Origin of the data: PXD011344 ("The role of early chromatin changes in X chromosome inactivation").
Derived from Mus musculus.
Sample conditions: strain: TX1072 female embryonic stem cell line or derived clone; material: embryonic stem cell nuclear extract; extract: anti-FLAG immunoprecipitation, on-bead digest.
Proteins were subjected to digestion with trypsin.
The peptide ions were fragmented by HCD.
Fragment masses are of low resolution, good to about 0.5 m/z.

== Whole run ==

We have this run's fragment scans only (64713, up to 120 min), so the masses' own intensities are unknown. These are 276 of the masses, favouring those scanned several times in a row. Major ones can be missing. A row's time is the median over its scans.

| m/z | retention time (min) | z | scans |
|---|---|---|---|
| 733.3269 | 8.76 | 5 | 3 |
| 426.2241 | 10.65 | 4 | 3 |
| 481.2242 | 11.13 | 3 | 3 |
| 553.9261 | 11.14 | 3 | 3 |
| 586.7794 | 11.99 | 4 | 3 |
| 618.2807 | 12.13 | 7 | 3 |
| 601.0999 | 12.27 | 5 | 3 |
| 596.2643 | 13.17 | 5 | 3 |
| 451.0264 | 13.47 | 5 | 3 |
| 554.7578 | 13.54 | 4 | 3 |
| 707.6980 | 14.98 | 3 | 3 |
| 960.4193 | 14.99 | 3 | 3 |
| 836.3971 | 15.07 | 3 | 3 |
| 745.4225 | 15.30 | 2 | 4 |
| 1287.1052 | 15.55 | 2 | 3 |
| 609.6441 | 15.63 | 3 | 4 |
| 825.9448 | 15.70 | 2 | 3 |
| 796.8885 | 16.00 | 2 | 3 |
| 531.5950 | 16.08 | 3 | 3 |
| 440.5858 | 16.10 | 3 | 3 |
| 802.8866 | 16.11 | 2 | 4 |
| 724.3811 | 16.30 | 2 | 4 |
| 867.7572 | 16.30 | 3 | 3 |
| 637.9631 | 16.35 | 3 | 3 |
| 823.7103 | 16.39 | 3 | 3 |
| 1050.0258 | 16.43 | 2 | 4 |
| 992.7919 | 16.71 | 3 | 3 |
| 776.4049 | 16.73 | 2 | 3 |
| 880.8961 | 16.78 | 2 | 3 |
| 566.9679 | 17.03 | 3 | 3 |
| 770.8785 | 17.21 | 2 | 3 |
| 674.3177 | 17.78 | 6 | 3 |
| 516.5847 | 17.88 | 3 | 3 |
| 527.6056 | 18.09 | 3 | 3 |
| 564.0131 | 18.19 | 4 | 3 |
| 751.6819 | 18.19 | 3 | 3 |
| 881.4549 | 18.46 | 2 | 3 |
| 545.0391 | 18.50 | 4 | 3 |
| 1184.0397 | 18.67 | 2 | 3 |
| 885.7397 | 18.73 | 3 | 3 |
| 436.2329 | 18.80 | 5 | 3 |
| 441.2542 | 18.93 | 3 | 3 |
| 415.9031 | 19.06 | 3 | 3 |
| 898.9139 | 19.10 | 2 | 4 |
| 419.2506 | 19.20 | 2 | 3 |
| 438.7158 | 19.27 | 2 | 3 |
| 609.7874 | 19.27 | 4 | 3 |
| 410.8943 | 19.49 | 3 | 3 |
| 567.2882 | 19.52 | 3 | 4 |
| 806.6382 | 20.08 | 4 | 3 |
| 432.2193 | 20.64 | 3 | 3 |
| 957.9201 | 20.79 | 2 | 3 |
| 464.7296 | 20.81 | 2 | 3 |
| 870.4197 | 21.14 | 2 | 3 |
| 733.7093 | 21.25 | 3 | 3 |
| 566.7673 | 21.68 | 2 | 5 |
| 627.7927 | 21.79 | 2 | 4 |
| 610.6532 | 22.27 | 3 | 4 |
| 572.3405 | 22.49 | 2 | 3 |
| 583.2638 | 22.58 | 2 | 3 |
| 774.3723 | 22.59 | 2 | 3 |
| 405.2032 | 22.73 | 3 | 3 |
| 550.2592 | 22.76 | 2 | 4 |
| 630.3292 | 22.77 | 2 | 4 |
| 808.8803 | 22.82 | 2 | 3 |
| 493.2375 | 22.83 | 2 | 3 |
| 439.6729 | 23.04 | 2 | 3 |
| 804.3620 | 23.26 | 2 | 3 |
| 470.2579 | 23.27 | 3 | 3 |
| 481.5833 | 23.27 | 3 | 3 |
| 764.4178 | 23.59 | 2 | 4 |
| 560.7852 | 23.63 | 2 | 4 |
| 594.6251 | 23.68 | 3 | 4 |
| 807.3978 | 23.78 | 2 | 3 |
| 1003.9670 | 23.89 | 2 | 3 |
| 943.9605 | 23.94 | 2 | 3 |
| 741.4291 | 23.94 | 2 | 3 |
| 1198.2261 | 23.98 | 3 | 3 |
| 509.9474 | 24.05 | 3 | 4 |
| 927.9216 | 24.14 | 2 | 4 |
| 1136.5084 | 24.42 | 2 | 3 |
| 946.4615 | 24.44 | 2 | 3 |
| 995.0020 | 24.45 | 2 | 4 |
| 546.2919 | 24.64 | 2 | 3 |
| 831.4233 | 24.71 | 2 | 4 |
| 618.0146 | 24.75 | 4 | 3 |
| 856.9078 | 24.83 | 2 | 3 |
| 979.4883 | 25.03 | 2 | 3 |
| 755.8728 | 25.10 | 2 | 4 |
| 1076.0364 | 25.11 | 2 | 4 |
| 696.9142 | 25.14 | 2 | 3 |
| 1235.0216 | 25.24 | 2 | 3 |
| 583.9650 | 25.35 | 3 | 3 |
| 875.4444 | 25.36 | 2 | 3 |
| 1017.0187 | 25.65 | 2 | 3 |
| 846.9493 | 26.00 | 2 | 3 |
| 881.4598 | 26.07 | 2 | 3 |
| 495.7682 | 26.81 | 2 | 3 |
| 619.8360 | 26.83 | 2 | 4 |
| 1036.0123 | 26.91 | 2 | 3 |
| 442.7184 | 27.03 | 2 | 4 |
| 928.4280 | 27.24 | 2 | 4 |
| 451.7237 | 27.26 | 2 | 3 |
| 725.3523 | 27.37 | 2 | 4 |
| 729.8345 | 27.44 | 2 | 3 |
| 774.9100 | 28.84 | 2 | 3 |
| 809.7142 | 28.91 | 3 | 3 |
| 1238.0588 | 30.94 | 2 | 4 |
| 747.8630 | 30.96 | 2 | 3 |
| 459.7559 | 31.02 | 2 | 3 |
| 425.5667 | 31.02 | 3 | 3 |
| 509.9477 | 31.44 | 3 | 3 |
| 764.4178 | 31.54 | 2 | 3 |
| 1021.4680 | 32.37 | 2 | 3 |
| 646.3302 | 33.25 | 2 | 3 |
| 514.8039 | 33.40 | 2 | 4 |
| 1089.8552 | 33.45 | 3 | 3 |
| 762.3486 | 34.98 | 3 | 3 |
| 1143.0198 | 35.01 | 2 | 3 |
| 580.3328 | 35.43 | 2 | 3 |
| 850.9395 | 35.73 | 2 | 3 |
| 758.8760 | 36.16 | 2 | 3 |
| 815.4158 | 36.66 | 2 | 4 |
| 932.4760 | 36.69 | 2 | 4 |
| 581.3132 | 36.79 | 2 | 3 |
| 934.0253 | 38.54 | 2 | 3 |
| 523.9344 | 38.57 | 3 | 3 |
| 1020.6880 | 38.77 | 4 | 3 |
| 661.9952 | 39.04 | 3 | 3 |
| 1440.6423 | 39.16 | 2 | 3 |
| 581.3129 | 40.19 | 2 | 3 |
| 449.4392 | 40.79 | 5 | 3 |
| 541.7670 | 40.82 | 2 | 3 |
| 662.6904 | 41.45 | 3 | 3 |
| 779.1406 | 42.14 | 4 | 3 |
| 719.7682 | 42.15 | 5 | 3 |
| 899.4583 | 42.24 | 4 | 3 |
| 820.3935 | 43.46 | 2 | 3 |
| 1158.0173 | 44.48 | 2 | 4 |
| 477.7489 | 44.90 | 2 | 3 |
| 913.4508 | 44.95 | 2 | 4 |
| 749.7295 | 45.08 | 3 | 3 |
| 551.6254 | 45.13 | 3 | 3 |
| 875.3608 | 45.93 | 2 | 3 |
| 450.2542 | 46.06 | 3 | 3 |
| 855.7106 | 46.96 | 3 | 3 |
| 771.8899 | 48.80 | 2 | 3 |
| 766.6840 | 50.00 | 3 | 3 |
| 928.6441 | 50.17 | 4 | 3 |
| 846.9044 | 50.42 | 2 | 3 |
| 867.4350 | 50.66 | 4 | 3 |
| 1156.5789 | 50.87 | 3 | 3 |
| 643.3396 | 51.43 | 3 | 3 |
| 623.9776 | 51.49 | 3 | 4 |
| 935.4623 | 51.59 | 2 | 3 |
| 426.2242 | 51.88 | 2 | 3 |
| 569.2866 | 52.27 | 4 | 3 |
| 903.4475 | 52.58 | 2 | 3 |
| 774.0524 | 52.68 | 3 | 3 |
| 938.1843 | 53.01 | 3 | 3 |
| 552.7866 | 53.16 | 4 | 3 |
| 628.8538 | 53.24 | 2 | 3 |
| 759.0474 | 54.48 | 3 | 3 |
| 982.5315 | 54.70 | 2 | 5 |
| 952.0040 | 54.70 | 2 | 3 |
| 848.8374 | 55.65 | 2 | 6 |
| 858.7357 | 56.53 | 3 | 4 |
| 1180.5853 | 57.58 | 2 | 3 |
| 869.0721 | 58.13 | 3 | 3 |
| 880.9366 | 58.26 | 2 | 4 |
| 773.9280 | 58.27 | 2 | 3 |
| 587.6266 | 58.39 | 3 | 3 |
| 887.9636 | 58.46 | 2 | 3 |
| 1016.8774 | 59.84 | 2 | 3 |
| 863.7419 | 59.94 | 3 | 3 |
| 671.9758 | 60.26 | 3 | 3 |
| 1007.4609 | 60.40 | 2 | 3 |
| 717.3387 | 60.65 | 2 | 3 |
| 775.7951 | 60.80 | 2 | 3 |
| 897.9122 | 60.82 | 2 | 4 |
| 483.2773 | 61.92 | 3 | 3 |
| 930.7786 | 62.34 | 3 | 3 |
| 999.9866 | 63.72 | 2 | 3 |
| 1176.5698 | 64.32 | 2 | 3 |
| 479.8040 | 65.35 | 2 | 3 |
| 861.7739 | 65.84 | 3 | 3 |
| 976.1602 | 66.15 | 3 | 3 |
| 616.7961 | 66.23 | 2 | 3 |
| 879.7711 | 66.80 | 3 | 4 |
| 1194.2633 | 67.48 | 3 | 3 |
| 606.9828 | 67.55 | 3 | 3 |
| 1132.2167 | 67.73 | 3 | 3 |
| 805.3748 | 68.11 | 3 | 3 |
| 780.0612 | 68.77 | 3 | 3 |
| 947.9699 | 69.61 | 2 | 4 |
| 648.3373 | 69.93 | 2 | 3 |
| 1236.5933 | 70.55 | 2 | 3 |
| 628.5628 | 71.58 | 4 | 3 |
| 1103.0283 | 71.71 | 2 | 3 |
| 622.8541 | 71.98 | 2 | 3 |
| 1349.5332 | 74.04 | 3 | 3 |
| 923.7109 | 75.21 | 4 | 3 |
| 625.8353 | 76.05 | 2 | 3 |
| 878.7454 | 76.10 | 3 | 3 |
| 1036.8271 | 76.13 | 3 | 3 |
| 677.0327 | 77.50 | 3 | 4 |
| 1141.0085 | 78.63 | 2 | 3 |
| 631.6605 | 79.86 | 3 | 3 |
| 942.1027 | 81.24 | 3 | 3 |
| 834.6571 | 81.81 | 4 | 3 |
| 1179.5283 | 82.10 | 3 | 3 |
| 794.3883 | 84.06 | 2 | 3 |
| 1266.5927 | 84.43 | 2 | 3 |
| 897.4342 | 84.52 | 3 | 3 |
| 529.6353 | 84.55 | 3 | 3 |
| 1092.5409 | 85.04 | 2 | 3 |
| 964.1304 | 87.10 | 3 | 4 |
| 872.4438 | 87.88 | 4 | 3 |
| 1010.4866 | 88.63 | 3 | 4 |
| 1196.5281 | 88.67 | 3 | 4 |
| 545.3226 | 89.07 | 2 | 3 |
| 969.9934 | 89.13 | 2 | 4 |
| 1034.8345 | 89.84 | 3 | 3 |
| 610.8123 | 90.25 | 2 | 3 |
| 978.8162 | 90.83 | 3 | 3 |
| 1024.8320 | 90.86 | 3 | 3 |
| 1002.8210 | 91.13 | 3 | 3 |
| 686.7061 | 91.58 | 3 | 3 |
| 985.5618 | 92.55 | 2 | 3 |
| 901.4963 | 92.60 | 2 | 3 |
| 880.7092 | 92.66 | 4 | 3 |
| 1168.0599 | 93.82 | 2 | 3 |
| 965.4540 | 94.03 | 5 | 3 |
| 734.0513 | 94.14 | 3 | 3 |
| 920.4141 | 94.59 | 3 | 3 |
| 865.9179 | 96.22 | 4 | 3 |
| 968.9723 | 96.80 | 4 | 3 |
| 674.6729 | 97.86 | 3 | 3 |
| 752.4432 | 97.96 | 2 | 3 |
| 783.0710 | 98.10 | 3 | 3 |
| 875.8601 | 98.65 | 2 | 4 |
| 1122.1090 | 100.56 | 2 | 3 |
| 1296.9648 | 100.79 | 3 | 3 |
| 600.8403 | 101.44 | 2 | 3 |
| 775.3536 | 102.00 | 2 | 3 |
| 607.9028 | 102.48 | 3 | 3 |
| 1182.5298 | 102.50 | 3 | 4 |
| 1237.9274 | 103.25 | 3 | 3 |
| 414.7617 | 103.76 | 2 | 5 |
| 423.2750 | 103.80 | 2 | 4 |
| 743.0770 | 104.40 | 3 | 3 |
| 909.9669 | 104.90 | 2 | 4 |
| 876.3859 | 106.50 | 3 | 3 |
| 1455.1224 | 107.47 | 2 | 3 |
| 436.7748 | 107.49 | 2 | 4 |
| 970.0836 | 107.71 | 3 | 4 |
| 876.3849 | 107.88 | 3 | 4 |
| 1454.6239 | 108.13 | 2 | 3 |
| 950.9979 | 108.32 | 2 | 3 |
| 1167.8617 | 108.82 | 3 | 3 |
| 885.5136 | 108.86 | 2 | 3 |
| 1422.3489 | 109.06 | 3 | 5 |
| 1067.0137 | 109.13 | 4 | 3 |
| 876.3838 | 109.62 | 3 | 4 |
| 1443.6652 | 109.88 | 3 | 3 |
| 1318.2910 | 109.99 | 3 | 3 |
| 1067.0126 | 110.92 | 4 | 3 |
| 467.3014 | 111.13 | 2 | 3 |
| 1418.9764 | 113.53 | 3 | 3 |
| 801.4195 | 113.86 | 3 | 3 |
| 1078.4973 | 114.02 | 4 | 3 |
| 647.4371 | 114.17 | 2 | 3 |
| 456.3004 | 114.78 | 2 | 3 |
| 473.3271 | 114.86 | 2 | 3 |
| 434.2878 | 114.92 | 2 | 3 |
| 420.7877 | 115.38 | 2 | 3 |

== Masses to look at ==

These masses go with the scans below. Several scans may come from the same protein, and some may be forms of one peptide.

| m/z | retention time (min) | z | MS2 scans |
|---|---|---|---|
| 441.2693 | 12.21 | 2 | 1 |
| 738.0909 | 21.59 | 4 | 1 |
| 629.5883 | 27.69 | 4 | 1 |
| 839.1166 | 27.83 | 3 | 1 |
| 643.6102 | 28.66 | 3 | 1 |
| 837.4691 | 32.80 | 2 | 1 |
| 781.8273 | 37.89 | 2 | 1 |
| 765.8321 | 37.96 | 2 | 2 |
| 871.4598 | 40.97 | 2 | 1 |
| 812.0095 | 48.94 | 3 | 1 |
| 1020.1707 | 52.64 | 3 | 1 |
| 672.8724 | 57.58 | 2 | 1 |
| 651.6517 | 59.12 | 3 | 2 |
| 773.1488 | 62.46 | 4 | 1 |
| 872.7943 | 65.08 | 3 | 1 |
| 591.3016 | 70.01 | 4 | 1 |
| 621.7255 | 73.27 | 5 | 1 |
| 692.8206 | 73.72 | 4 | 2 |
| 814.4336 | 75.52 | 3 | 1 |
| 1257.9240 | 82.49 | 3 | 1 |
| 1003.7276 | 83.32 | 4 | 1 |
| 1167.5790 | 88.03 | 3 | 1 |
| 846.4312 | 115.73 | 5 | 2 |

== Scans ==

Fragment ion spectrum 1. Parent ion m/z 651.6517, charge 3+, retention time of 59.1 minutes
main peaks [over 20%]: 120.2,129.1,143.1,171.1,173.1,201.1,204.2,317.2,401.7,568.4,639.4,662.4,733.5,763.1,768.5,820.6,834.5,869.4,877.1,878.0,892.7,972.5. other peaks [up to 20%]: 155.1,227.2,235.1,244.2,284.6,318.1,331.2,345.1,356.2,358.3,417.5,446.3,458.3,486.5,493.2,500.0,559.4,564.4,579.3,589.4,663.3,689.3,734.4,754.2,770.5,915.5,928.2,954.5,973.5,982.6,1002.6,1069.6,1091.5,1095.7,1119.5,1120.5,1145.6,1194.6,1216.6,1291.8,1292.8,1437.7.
Matched peaks: 204.2 (y2); 317.2 (y3); 446.3 (y4); 559.4 (y5); 662.4 (y6); 733.5 (y7); 834.5 (y8); 763.1 (y14++); 820.6 (y15++); 877.1 (y16++); 201.1 (b2); 770.5 (b7); 972.5 (b9); 486.5 (b9++); 1119.5 (b10); 129.1 (y1-H2O); 954.5 (b9-H2O); 173.1 (a2); 1091.5 (a10); 120.2 (Imm-F); 663.3 (y6 13C); 734.4 (y7 13C); 973.5 (b9 13C); 1120.5 (b10 13C)
Top candidate: AEIDARNDSFTACIELGK (very high)

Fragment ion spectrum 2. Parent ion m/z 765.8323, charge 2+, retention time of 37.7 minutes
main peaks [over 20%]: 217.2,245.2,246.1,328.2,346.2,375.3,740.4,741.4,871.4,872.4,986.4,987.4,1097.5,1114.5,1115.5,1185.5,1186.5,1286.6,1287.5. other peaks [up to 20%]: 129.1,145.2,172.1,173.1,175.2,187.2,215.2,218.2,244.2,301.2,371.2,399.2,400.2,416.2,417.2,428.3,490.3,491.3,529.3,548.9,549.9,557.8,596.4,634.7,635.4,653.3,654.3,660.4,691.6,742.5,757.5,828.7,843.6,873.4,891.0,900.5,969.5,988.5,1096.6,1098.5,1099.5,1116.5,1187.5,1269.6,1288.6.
Matched peaks: 175.2 (y1); 375.3 (y3); 490.3 (y4); 653.3 (y5); 740.4 (y6); 871.4 (y7); 986.4 (y8); 1114.5 (y9); 557.8 (y9++); 1185.5 (y10); 1286.6 (y11); 245.2 (b2); 346.2 (b3); 417.2 (b4); 660.4 (b6); 969.5 (y8-NH3); 1096.6 (y9-H2O); 1097.5 (y9-NH3); 548.9 (y9-H2O++); 1269.6 (y11-NH3); 328.2 (b3-H2O); 399.2 (b4-H2O); 217.2 (a2); 491.3 (y4 13C); 654.3 (y5 13C); 741.4 (y6 13C); 872.4 (y7 13C); 987.4 (y8 13C); 1098.5 (y9-NH3 13C); 1115.5 (y9 13C); 1186.5 (y10 13C); 1287.5 (y11 13C)
Top candidate: MLTAQDMSYDEAR (very high)

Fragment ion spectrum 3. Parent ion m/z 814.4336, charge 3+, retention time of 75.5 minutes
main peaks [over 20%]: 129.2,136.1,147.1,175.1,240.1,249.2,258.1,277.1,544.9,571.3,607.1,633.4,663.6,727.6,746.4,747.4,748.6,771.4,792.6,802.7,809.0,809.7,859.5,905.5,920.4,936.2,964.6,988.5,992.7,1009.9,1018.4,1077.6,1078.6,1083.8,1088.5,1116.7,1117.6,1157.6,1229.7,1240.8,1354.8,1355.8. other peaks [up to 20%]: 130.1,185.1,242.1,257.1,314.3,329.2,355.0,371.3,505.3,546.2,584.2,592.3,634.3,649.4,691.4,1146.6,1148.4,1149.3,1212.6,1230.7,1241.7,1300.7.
Matched peaks: 175.1 (y1); 546.2 (y4); 633.4 (y5); 746.4 (y6); 859.5 (y7); 988.5 (y8); 1116.7 (y9); 1229.7 (y10); 1300.7 (y11); 936.2 (y16++); 992.7 (y17++); 258.1 (b2); 329.2 (b3); 771.4 (b7); 1212.6 (b11); 607.1 (b11++); 663.6 (b12++); 727.6 (b13++); 240.1 (b2-H2O); 571.3 (b5 or b10++); 634.3 (y5 13C); 747.4 (y6 13C); 1117.6 (y9 13C); 1230.7 (y10 13C)
Top candidate: KEAELAEKNQALQELISELER (very high)

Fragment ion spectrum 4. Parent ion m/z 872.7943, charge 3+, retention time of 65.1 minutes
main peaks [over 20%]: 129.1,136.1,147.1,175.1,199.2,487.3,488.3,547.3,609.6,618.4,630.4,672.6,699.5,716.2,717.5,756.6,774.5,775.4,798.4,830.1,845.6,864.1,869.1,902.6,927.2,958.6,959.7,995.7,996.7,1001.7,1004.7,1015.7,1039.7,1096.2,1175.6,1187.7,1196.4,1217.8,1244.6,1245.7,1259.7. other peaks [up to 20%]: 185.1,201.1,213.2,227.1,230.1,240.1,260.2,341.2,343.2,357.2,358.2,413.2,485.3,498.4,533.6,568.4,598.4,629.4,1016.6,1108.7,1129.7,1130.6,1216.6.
Matched peaks: 175.1 (y1); 618.4 (y5); 717.5 (y6); 774.5 (y7); 845.6 (y8); 958.6 (y9); 1187.7 (y11); 1244.6 (y12); 1129.7 (y21++); 699.5 (b6); 1259.7 (b11); 630.4 (b11++); 341.2 (b3-H2O); 568.4 (b5-H2O); 230.1 (a2); 487.3 (y4 or b4); 830.1 (b15++ or y23+++); 775.4 (y7 13C); 1245.7 (y12 13C)
Top candidate: EKTKVIESTQDLGNDLAGVMALQR (very high)

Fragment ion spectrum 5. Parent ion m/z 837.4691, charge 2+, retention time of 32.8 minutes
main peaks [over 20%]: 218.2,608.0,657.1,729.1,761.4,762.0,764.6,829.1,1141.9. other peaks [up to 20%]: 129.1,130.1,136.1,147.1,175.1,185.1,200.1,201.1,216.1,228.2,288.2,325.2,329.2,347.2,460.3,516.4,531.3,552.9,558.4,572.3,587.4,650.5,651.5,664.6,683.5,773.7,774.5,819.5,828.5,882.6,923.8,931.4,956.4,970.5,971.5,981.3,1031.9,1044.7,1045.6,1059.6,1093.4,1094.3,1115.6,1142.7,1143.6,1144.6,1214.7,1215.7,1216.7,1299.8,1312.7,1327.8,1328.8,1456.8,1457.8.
Matched peaks: 147.1 (y1); 218.2 (y2); 347.2 (y3); 460.3 (y4); 773.7 (y14++); 931.4 (b8); 1044.7 (b9); 1214.7 (b11); 608.0 (b11++); 1327.8 (b12); 664.6 (b12++); 1456.8 (b13); 729.1 (b13++); 129.1 (y1-H2O); 200.1 (y2-H2O); 329.2 (y3-H2O); 325.2 (b3-H2O); 1115.6 (a10); 1299.8 (a12); 531.3 (y5 or b5); 764.6 (b14++ or y14-H2O++); 1143.6 (y10 or b10); 828.5 (p-H2O++); 1045.6 (b9 13C); 1215.7 (b11 13C); 1328.8 (b12 13C); 1457.8 (b13 13C)
Top candidate: KLTGMERDLVAIEAK (very high)

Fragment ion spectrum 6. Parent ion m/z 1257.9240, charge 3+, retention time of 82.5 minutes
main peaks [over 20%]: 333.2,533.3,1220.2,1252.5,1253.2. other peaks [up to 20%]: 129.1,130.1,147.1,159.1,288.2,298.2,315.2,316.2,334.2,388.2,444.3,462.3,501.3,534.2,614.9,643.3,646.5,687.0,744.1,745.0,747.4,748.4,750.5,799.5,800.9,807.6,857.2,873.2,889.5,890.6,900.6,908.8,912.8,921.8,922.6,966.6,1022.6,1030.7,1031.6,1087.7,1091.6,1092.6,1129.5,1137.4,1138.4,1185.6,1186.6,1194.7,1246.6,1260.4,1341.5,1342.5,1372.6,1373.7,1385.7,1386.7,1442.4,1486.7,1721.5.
Matched peaks: 147.1 (y1); 333.2 (y2); 462.3 (y3); 533.3 (y4); 646.5 (y5); 747.4 (y6); 889.5 (y8); 1091.6 (y10); 1372.6 (y13); 687.0 (y13++); 1486.7 (y14); 744.1 (y14++); 921.8 (y17++); 388.2 (b4); 501.3 (b5); 1185.6 (b11); 1385.7 (b13); 750.5 (b14++); 807.6 (b15++); 873.2 (b16++); 1030.7 (b19++); 1341.5 (b25++); 1442.4 (b27++); 129.1 (y1-H2O); 315.2 (y2-H2O); 316.2 (y2-NH3); 444.3 (y3-H2O); 614.9 (y11++ or y17+++); 857.2 (y16++ or y24-H2O+++); 159.1 (Imm-W); 534.2 (y4 13C); 748.4 (y6 13C); 1373.7 (y13 13C); 1386.7 (b13 13C)
Top candidate: DTGNIGQERVDTVNNMADELINSGHSDAATIAEWK (very high)

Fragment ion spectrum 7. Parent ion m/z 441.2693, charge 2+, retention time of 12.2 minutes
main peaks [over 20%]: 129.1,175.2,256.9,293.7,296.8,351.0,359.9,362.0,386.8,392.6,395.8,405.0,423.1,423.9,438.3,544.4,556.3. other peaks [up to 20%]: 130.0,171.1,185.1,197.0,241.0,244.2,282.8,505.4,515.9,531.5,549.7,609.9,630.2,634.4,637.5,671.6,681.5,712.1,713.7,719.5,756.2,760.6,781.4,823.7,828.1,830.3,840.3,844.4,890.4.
Matched peaks: no assignments
Top candidate: unassigned

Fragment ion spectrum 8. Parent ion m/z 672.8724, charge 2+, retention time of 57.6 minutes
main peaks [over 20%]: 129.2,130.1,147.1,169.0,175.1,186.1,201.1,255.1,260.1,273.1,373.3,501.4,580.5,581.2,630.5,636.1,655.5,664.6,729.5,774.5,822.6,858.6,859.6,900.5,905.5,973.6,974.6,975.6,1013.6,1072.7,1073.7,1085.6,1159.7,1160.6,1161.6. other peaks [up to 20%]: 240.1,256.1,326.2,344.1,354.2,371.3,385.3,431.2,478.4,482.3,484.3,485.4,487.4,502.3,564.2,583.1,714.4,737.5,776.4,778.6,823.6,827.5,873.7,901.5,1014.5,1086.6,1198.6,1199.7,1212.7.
Matched peaks: 147.1 (y1); 260.1 (y2); 373.3 (y3); 501.4 (y4); 630.5 (y5); 729.5 (y6); 858.6 (y7); 973.6 (y8); 1072.7 (y9); 1159.7 (y10); 580.5 (y10++); 186.1 (b2); 273.1 (b3); 1085.6 (b10); 1198.6 (b11); 129.2 (y1-H2O); 169.0 (b2-NH3); 255.1 (b3-H2O); 354.2 (b4-H2O); 344.1 (a4); 487.4 (b5 or y8++); 974.6 (y8 13C); 1073.7 (y9 13C); 1086.6 (b10 13C); 1160.6 (y10 13C); 1199.7 (b11 13C)
Top candidate: GQSVDEVEKLIK (very high)

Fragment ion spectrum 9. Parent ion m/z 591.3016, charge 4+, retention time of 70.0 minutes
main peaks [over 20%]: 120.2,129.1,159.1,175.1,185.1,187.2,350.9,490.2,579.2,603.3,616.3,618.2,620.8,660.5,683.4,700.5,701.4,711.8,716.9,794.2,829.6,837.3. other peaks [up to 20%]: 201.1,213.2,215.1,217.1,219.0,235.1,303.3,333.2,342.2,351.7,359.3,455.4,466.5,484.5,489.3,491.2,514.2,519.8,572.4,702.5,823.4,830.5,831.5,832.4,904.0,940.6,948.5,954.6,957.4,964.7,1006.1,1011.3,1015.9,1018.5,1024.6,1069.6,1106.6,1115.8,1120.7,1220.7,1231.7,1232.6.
Matched peaks: 175.1 (y1); 359.3 (y3); 490.2 (y4); 603.3 (y5); 700.5 (y6); 350.9 (y6++); 829.6 (y7); 957.4 (y8); 1069.6 (y18++); 579.2 (b5); 455.4 (b8++); 1024.6 (b9); 342.2 (y3-NH3); 683.4 (y6-NH3); 620.8 (b11-H2O++); 823.4 (b14-NH3++ or b14-H2O++); 120.2 (Imm-F); 491.2 (y4 13C); 701.4 (y6 13C); 830.5 (y7 13C)
Top candidate: HSQLLKDSDFSFQEPLMALR (very high)

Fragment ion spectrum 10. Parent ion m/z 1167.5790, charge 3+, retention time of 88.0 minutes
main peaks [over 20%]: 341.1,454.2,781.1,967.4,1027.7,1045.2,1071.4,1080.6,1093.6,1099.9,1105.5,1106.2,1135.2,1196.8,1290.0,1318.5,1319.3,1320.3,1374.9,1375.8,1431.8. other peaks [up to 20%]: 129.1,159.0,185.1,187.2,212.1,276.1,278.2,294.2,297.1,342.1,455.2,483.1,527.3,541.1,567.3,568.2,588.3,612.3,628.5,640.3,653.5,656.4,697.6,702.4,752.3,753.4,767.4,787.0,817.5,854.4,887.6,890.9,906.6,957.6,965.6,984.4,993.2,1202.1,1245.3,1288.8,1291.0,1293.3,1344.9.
Matched peaks: no assignments
Top candidate: not identified

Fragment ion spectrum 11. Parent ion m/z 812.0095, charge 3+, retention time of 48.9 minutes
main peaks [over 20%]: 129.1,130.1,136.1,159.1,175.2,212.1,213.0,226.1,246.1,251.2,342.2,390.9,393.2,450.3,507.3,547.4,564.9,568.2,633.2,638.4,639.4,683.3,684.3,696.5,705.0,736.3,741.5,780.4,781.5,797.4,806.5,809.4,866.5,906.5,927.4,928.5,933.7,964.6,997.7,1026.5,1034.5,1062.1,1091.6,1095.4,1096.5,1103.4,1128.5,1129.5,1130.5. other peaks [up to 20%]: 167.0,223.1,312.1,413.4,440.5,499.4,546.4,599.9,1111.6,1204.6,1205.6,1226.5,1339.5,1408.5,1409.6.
Matched peaks: 175.2 (y1); 246.1 (y2); 393.2 (y3); 507.3 (y4); 413.4 (y7++); 499.4 (y9++); 1408.5 (y13); 705.0 (y13++); 933.7 (y17++); 1103.4 (y20++); 741.5 (b8); 927.4 (b9); 1026.5 (b10); 1129.5 (b11); 1226.5 (b12); 964.6 (b19++); 212.1 (b3-H2O); 159.1 (Imm-W); 1409.6 (y13 13C)
Top candidate: GGDPKNGDWVCPNPS(-h2o)CGNM(ox)NFAR (moderate) / GGDPKNGDWVCPNP(ox)S(-h2o)CGNMNFAR (very low)
The peaks do not settle the modification site.

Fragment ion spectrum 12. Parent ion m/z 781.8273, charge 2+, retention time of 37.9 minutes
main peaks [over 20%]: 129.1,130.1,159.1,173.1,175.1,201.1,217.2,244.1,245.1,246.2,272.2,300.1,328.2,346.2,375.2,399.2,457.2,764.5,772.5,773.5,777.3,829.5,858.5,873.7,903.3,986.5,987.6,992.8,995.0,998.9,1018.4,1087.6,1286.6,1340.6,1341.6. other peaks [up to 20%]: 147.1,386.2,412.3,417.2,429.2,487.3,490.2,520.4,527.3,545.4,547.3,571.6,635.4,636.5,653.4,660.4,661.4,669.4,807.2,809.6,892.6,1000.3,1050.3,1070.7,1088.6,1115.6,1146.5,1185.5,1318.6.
Compared with scan 2, the neutral mass is about 31.99 Da heavier. Shared peaks include that scan's b2, b3, b4, b6, y1, y3, y4 and y5. Moved by the same mass: that scan's y7 to 903.3, y8 to 1018.4, y9 to 1146.5, y11 to 1318.6.
Matched peaks: 175.1 (y1); 246.2 (y2); 375.2 (y3); 490.2 (y4); 653.4 (y5); 903.3 (y7); 1018.4 (y8); 1146.5 (y9); 1318.6 (y11); 245.1 (b2); 346.2 (b3); 417.2 (b4); 545.4 (b5); 660.4 (b6); 635.4 (y5-H2O); 328.2 (b3-H2O); 399.2 (b4-H2O); 527.3 (b5-H2O); 217.2 (a2); 772.5 (p-H2O++)
Top candidate: MLTAQDM(diox)SYDEAR (moderate)

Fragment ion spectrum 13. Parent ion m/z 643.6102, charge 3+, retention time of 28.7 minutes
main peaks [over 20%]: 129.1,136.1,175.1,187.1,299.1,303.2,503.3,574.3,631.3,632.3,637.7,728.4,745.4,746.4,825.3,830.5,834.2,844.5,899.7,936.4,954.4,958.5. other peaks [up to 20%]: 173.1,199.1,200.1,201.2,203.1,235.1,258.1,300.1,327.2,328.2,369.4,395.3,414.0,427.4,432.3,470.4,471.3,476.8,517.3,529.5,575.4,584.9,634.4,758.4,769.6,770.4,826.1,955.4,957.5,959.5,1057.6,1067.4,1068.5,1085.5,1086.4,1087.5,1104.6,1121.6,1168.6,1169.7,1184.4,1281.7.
Matched peaks: 175.1 (y1); 303.2 (y2); 432.3 (y3); 503.3 (y4); 574.3 (y5); 631.3 (y6); 745.4 (y7); 844.5 (y8); 1104.6 (y10); 899.7 (y17++); 203.1 (b2); 825.3 (b8); 954.4 (b9); 1085.5 (b10); 1184.4 (b11); 728.4 (y7-NH3); 957.5 (y9-H2O); 1087.5 (y10-NH3); 936.4 (b9-H2O); 1067.4 (b10-H2O); 637.7 (p-H2O+++); 632.3 (y6 13C); 746.4 (y7 13C); 826.1 (b8 13C); 955.4 (b9 13C); 1068.5 (b10-H2O 13C); 1086.4 (b10 13C)
Top candidate: MAGTM(ox)ETSEMVNGAAEQR (high) / M(ox)AGTMETSEMVNGAAEQR (very low)
The peaks do not settle the modification site.

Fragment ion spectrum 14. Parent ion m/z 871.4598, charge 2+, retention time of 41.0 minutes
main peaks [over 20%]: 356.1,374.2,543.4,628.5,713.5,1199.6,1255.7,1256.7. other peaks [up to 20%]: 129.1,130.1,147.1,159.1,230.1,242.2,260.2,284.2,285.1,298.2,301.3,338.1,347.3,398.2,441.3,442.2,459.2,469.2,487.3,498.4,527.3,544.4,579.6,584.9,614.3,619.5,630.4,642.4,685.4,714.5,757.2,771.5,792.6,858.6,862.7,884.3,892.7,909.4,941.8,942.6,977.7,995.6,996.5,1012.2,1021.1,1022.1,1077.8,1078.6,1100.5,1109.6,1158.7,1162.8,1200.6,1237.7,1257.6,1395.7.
Matched peaks: 147.1 (y1); 260.2 (y2); 347.3 (y3); 543.4 (y5); 642.4 (y6); 771.5 (y7); 858.6 (y8); 995.6 (y9); 498.4 (y9++); 1158.7 (y10); 1255.7 (y11); 628.5 (y11++); 713.5 (y13++); 757.2 (y14++); 792.6 (y15++); 159.1 (b2); 230.1 (b3); 374.2 (b5); 487.3 (b6); 1100.5 (b11); 1199.6 (b12); 1395.7 (b14); 129.1 (y1-H2O); 242.2 (y2-H2O); 977.7 (y9-H2O); 1237.7 (y11-H2O); 619.5 (y11-H2O++); 356.1 (b5-H2O); 469.2 (b6-H2O); 459.2 (a6); 862.7 (p-H2O++); 544.4 (y5 13C); 996.5 (y9 13C); 1200.6 (b12 13C); 1256.7 (y11 13C)
Top candidate: SAASGIPYHSEVPVSLK (very high)

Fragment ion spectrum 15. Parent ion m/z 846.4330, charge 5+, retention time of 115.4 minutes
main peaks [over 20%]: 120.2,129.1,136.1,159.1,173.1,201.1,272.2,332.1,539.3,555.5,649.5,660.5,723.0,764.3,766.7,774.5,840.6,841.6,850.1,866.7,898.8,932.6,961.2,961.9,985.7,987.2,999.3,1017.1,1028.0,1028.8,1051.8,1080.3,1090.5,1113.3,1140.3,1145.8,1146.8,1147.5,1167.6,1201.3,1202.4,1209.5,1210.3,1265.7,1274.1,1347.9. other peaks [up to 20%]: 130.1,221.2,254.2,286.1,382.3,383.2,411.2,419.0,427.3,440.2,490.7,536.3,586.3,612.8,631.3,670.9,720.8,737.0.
Matched peaks: 440.2 (y3); 539.3 (y4); 419.0 (y7++); 555.5 (y10++); 612.8 (y11++); 987.2 (y17++); 1080.3 (y18++); 1145.8 (y19++); 764.3 (y19+++); 1209.5 (y20++); 1274.1 (y21++); 898.8 (y22+++); 932.6 (y23+++); 1028.0 (y26+++); 1051.8 (y27+++); 536.3 (b4); 649.5 (b5); 382.3 (b7++); 1147.5 (b11); 129.1 (y1-H2O); 286.1 (y2-NH3); 332.1 (b3-H2O); 631.3 (b5-H2O); 961.2 (y24+++ or b18-H2O++); 120.2 (Imm-F); 136.1 (Imm-Y); 159.1 (Imm-W)
Top candidate: YSVWIGGSILASLSTFQQMWISKQEYDESGPSIVHRK (high)

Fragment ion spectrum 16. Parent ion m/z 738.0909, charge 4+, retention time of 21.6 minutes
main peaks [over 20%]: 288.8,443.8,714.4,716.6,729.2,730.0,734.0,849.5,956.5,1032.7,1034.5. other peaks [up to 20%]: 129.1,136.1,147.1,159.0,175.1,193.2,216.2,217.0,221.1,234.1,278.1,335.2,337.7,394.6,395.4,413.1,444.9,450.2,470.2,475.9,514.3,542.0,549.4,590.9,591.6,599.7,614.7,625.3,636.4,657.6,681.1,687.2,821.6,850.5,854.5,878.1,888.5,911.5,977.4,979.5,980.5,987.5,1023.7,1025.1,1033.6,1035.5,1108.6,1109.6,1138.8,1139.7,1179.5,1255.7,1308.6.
Matched peaks: 147.1 (y1); 234.1 (y2); 335.2 (y3); 450.2 (y4); 636.4 (y5); 979.5 (y8); 1108.6 (y9); 1179.5 (y10); 1032.7 (y18++); 1138.8 (y20++); 549.4 (b9++); 821.6 (b14++); 216.2 (y2-H2O); 288.8 (b5-H3PO4++); 129.1 (a1 or y1-H2O); 614.7 (b11-H3PO4++ or b16+++); 734.0 (p-H2O++++); 159.0 (Imm-W); 1109.6 (y9 13C)
Top candidate: RRPPS(ph)PDPNTKVSEEAESQQWDTSK (high)

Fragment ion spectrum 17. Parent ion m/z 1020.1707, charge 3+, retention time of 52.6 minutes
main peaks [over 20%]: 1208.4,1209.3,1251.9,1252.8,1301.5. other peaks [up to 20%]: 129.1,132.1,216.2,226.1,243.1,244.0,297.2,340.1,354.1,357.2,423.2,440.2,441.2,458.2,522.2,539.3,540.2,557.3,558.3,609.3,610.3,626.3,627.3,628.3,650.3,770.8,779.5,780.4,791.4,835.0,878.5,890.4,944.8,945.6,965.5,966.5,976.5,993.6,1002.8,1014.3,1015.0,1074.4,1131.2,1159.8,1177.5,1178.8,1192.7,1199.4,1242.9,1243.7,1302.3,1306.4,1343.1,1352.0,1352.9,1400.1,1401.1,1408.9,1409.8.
Matched peaks: 650.3 (y6); 779.5 (y7); 878.5 (y8); 965.5 (y9); 1192.7 (y11); 944.8 (y17++); 1131.2 (y21++); 1159.8 (y22++); 1208.4 (y23++); 1251.9 (y24++); 1301.5 (y25++); 1352.0 (y26++); 1408.9 (y27++); 243.1 (b2); 357.2 (b3); 458.2 (b4); 557.3 (b5); 890.4 (b17++); 226.1 (b2-NH3); 340.1 (b3-NH3); 440.2 (b4-H2O); 539.3 (b5-H2O); 626.3 (b6-H2O); 627.3 (b6-NH3); 1014.3 (p-H2O+++); 628.3 (b6-NH3 13C); 966.5 (y9 13C)
Top candidate: NQNTVSPGNSGDRPQQVSQVSVEAFSGLR (very high)

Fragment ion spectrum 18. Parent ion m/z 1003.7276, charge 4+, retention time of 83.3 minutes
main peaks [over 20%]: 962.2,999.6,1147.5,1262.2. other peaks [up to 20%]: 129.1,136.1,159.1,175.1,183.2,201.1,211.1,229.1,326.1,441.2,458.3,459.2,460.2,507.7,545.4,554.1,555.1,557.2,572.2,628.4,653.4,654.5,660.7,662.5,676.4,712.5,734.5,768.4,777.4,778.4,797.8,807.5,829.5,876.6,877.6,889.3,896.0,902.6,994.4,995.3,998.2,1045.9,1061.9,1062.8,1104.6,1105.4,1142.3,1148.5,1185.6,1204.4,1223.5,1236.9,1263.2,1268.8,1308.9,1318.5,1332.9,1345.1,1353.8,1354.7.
Matched peaks: 175.1 (y1); 545.4 (y4); 676.4 (y5); 777.4 (y6); 876.6 (y7); 653.4 (y10++); 1061.9 (y27+++); 1104.6 (y28+++); 229.1 (b2); 459.2 (b4); 572.2 (b5); 829.5 (b7); 807.5 (b13++); 1353.8 (b24++); 1045.9 (b27+++); 211.1 (b2-H2O); 326.1 (b3-H2O); 441.2 (b4-H2O); 201.1 (a2); 962.2 (y25+++ or b17-NH3++); 1147.5 (y29+++ or b20++); 136.1 (Imm-Y); 159.1 (Imm-W)
Top candidate: EVDDLEQWIAEREVVAGSHELGQDYEHVTMLQER as its M+1 isotope (high)

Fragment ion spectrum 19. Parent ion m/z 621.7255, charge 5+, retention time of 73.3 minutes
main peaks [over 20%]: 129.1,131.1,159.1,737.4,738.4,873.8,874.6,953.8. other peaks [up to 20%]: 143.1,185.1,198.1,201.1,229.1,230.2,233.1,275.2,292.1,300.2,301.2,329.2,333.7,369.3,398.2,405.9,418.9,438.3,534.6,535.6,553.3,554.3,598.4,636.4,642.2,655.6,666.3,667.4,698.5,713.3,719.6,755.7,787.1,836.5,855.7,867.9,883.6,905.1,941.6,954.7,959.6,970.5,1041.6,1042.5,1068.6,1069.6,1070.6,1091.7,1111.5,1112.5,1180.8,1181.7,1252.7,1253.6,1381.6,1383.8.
Matched peaks: 275.2 (y2); 438.3 (y3); 553.3 (y4); 666.3 (y5); 333.7 (y5++); 737.4 (y6); 369.3 (y6++); 836.5 (y7); 418.9 (y7++); 1068.6 (y9); 1181.7 (y10); 1252.7 (y11); 1381.6 (y12); 755.7 (y13++); 855.7 (y15++); 905.1 (y16++); 1111.5 (y20++); 787.1 (y21+++); 873.8 (y23+++); 159.1 (b2); 230.2 (b3); 698.5 (b14++); 642.2 (b19+++); 1070.6 (b21++); 129.1 (y1-H2O); 300.2 (b4-NH3); 131.1 (a2); 667.4 (y5 13C); 738.4 (y6 13C); 1069.6 (y9 13C)
Top candidate: SAASGIPYHSEVPVSLKEAICEVALDYKK (very high)

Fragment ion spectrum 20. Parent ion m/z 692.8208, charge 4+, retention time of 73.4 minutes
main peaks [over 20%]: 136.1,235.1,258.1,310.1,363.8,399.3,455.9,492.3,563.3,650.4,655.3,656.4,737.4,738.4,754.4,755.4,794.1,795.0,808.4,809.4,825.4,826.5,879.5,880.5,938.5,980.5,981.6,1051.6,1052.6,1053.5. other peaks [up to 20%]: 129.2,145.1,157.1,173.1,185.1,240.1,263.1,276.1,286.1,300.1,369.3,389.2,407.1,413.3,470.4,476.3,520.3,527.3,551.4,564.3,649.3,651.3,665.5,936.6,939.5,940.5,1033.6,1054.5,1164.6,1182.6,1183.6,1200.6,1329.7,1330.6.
Matched peaks: no assignments
Top candidate: no reliable match

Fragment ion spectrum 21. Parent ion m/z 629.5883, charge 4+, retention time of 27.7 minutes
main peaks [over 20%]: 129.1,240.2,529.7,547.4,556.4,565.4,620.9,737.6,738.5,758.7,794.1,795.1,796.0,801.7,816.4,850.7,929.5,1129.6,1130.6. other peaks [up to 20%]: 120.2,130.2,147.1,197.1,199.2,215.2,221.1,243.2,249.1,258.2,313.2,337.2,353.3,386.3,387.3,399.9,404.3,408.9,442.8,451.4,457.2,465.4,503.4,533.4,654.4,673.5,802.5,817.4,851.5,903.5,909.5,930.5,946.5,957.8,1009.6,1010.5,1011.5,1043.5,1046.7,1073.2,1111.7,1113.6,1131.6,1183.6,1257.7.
Matched peaks: 147.1 (y1); 404.3 (y3); 503.4 (y4); 673.5 (y6); 337.2 (y6++); 802.5 (y7); 903.5 (y8); 1257.7 (y11); 737.6 (y13++); 794.1 (y14++); 529.7 (y14+++); 850.7 (y15++); 1073.2 (y19++); 758.7 (y20+++); 801.7 (y21+++); 243.2 (b2); 816.4 (b7); 408.9 (b7++); 929.5 (b8); 465.4 (b8++); 129.1 (y1-H2O); 258.2 (y2-H2O); 386.3 (y3-H2O); 387.3 (y3-NH3); 353.3 (b3-H2O); 215.2 (a2); 565.4 (b10++ or y10++); 1129.6 (y10 or b10); 930.5 (b8 13C)
Top candidate: IEKEGMQLISEKPETEAVVKEK (very high)

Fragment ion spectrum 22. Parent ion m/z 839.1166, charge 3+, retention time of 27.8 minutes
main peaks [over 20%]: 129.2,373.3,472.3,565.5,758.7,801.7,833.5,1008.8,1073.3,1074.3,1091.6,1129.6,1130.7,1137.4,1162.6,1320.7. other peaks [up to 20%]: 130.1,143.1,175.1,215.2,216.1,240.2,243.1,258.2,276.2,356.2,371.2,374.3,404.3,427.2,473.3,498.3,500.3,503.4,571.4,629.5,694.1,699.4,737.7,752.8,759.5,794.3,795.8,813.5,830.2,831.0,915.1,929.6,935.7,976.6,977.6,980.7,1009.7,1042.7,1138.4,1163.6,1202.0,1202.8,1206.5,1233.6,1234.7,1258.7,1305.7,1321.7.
The same neutral mass as scan 21, in a different charge state and at about the same time. Shared peaks include scan 21's b8, y3, y4, y13++, y14++, y19++, y20+++ and y21+++.
Matched peaks: 276.2 (y2); 404.3 (y3); 503.4 (y4); 629.5 (y11++); 737.7 (y13++); 794.3 (y14++); 1008.8 (y18++); 1073.3 (y19++); 1137.4 (y20++); 758.7 (y20+++); 1202.0 (y21++); 801.7 (y21+++); 243.1 (b2); 371.2 (b3); 500.3 (b4); 929.6 (b8); 1042.7 (b9); 1258.7 (b11); 129.2 (y1-H2O); 258.2 (y2-H2O); 215.2 (a2); 472.3 (a4); 565.5 (b10++ or y10++); 1129.6 (y10 or b10); 833.5 (p-H2O+++)
Top candidate: IEKEGMQLISEKPETEAVVKEK (very high)

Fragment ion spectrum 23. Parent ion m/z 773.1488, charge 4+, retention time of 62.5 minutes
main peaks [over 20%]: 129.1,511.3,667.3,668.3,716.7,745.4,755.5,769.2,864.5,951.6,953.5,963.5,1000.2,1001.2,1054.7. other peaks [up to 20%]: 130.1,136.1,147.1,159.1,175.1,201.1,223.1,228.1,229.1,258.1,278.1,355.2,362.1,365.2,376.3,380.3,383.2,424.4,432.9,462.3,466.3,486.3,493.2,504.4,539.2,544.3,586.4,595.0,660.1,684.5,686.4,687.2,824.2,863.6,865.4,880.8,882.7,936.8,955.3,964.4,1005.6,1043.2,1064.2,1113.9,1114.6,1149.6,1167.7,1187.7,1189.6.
Matched peaks: 147.1 (y1); 278.1 (y2); 1005.6 (y8); 951.6 (y17++); 1000.2 (y18++); 667.3 (y18+++); 1064.2 (y19++); 1113.9 (y20++); 228.1 (b2); 365.2 (b3); 376.3 (b7++); 864.5 (b8); 432.9 (b8++); 963.5 (b9); 595.0 (b11++); 824.2 (b15++); 936.8 (b17++); 1043.2 (b20++); 129.1 (y1-H2O); 863.6 (b16-H2O++); 865.4 (b8 13C); 964.4 (b9 13C)
Top candidate: INHSNNAIVKPPEMTPQAAAKELEEVMK (very high)

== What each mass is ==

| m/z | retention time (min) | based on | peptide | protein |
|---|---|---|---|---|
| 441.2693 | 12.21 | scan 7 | unknown | - |
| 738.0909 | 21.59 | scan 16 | RRPPS(ph)PDPNTKVSEEAESQQWDTSK | Sptbn1 |
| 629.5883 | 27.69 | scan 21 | IEKEGMQLISEKPETEAVVKEK | Sptbn1 |
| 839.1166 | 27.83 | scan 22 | IEKEGMQLISEKPETEAVVKEK | Sptbn1 |
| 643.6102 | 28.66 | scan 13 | MAGTM(ox)ETSEMVNGAAEQR (site uncertain) | Sptbn1 |
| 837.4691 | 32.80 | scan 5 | KLTGMERDLVAIEAK | Sptbn1 |
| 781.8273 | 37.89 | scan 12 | MLTAQDM(diox)SYDEAR (uncertain) | Sptbn1, if the peptide is right |
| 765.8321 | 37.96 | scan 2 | MLTAQDMSYDEAR | Sptbn1 |
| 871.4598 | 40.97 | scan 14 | SAASGIPYHSEVPVSLK | Sptbn1 |
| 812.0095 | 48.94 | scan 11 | GGDPKNGDWVCPNPS(-h2o)CGNM(ox)NFAR (site uncertain) | Taf15 |
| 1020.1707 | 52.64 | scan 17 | NQNTVSPGNSGDRPQQVSQVSVEAFSGLR | Mcm10 |
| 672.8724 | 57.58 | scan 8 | GQSVDEVEKLIK | Sptbn1 |
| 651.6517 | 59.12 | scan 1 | AEIDARNDSFTACIELGK | Sptbn1 |
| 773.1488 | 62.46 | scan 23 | INHSNNAIVKPPEMTPQAAAKELEEVMK | Srek1 |
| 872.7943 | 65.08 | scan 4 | EKTKVIESTQDLGNDLAGVMALQR | Sptbn1 |
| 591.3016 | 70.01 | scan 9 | HSQLLKDSDFSFQEPLMALR | Atm |
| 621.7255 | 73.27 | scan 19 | SAASGIPYHSEVPVSLKEAICEVALDYKK | Sptbn1 |
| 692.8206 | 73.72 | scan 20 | unknown | - |
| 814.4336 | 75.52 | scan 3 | KEAELAEKNQALQELISELER | Trim21 |
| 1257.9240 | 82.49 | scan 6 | DTGNIGQERVDTVNNMADELINSGHSDAATIAEWK | Sptbn1 |
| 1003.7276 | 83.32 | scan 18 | EVDDLEQWIAEREVVAGSHELGQDYEHVTMLQER as its M+1 isotope | Sptbn1 |
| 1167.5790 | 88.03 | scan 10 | unknown | - |
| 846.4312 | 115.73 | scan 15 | YSVWIGGSILASLSTFQQMWISKQEYDESGPSIVHRK | Actb (or a close relative) |

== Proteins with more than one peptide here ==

- Scans 1, 2, 4, 5, 6, 8, 13, 14, 16, 18, 19, 21 and 22: 12 peptides of Spectrin beta chain, non-erythrocytic 1 (Sptbn1, Q62261). These scans cover residues 973-1011, 1295-1307, 1333-1354, 1706-1739, 1746-1780, 1958-1975, 2046-2057, 2098-2122, 2140-2157 and 2241-2269 of its 2363 residues. Scan 12 may belong here too.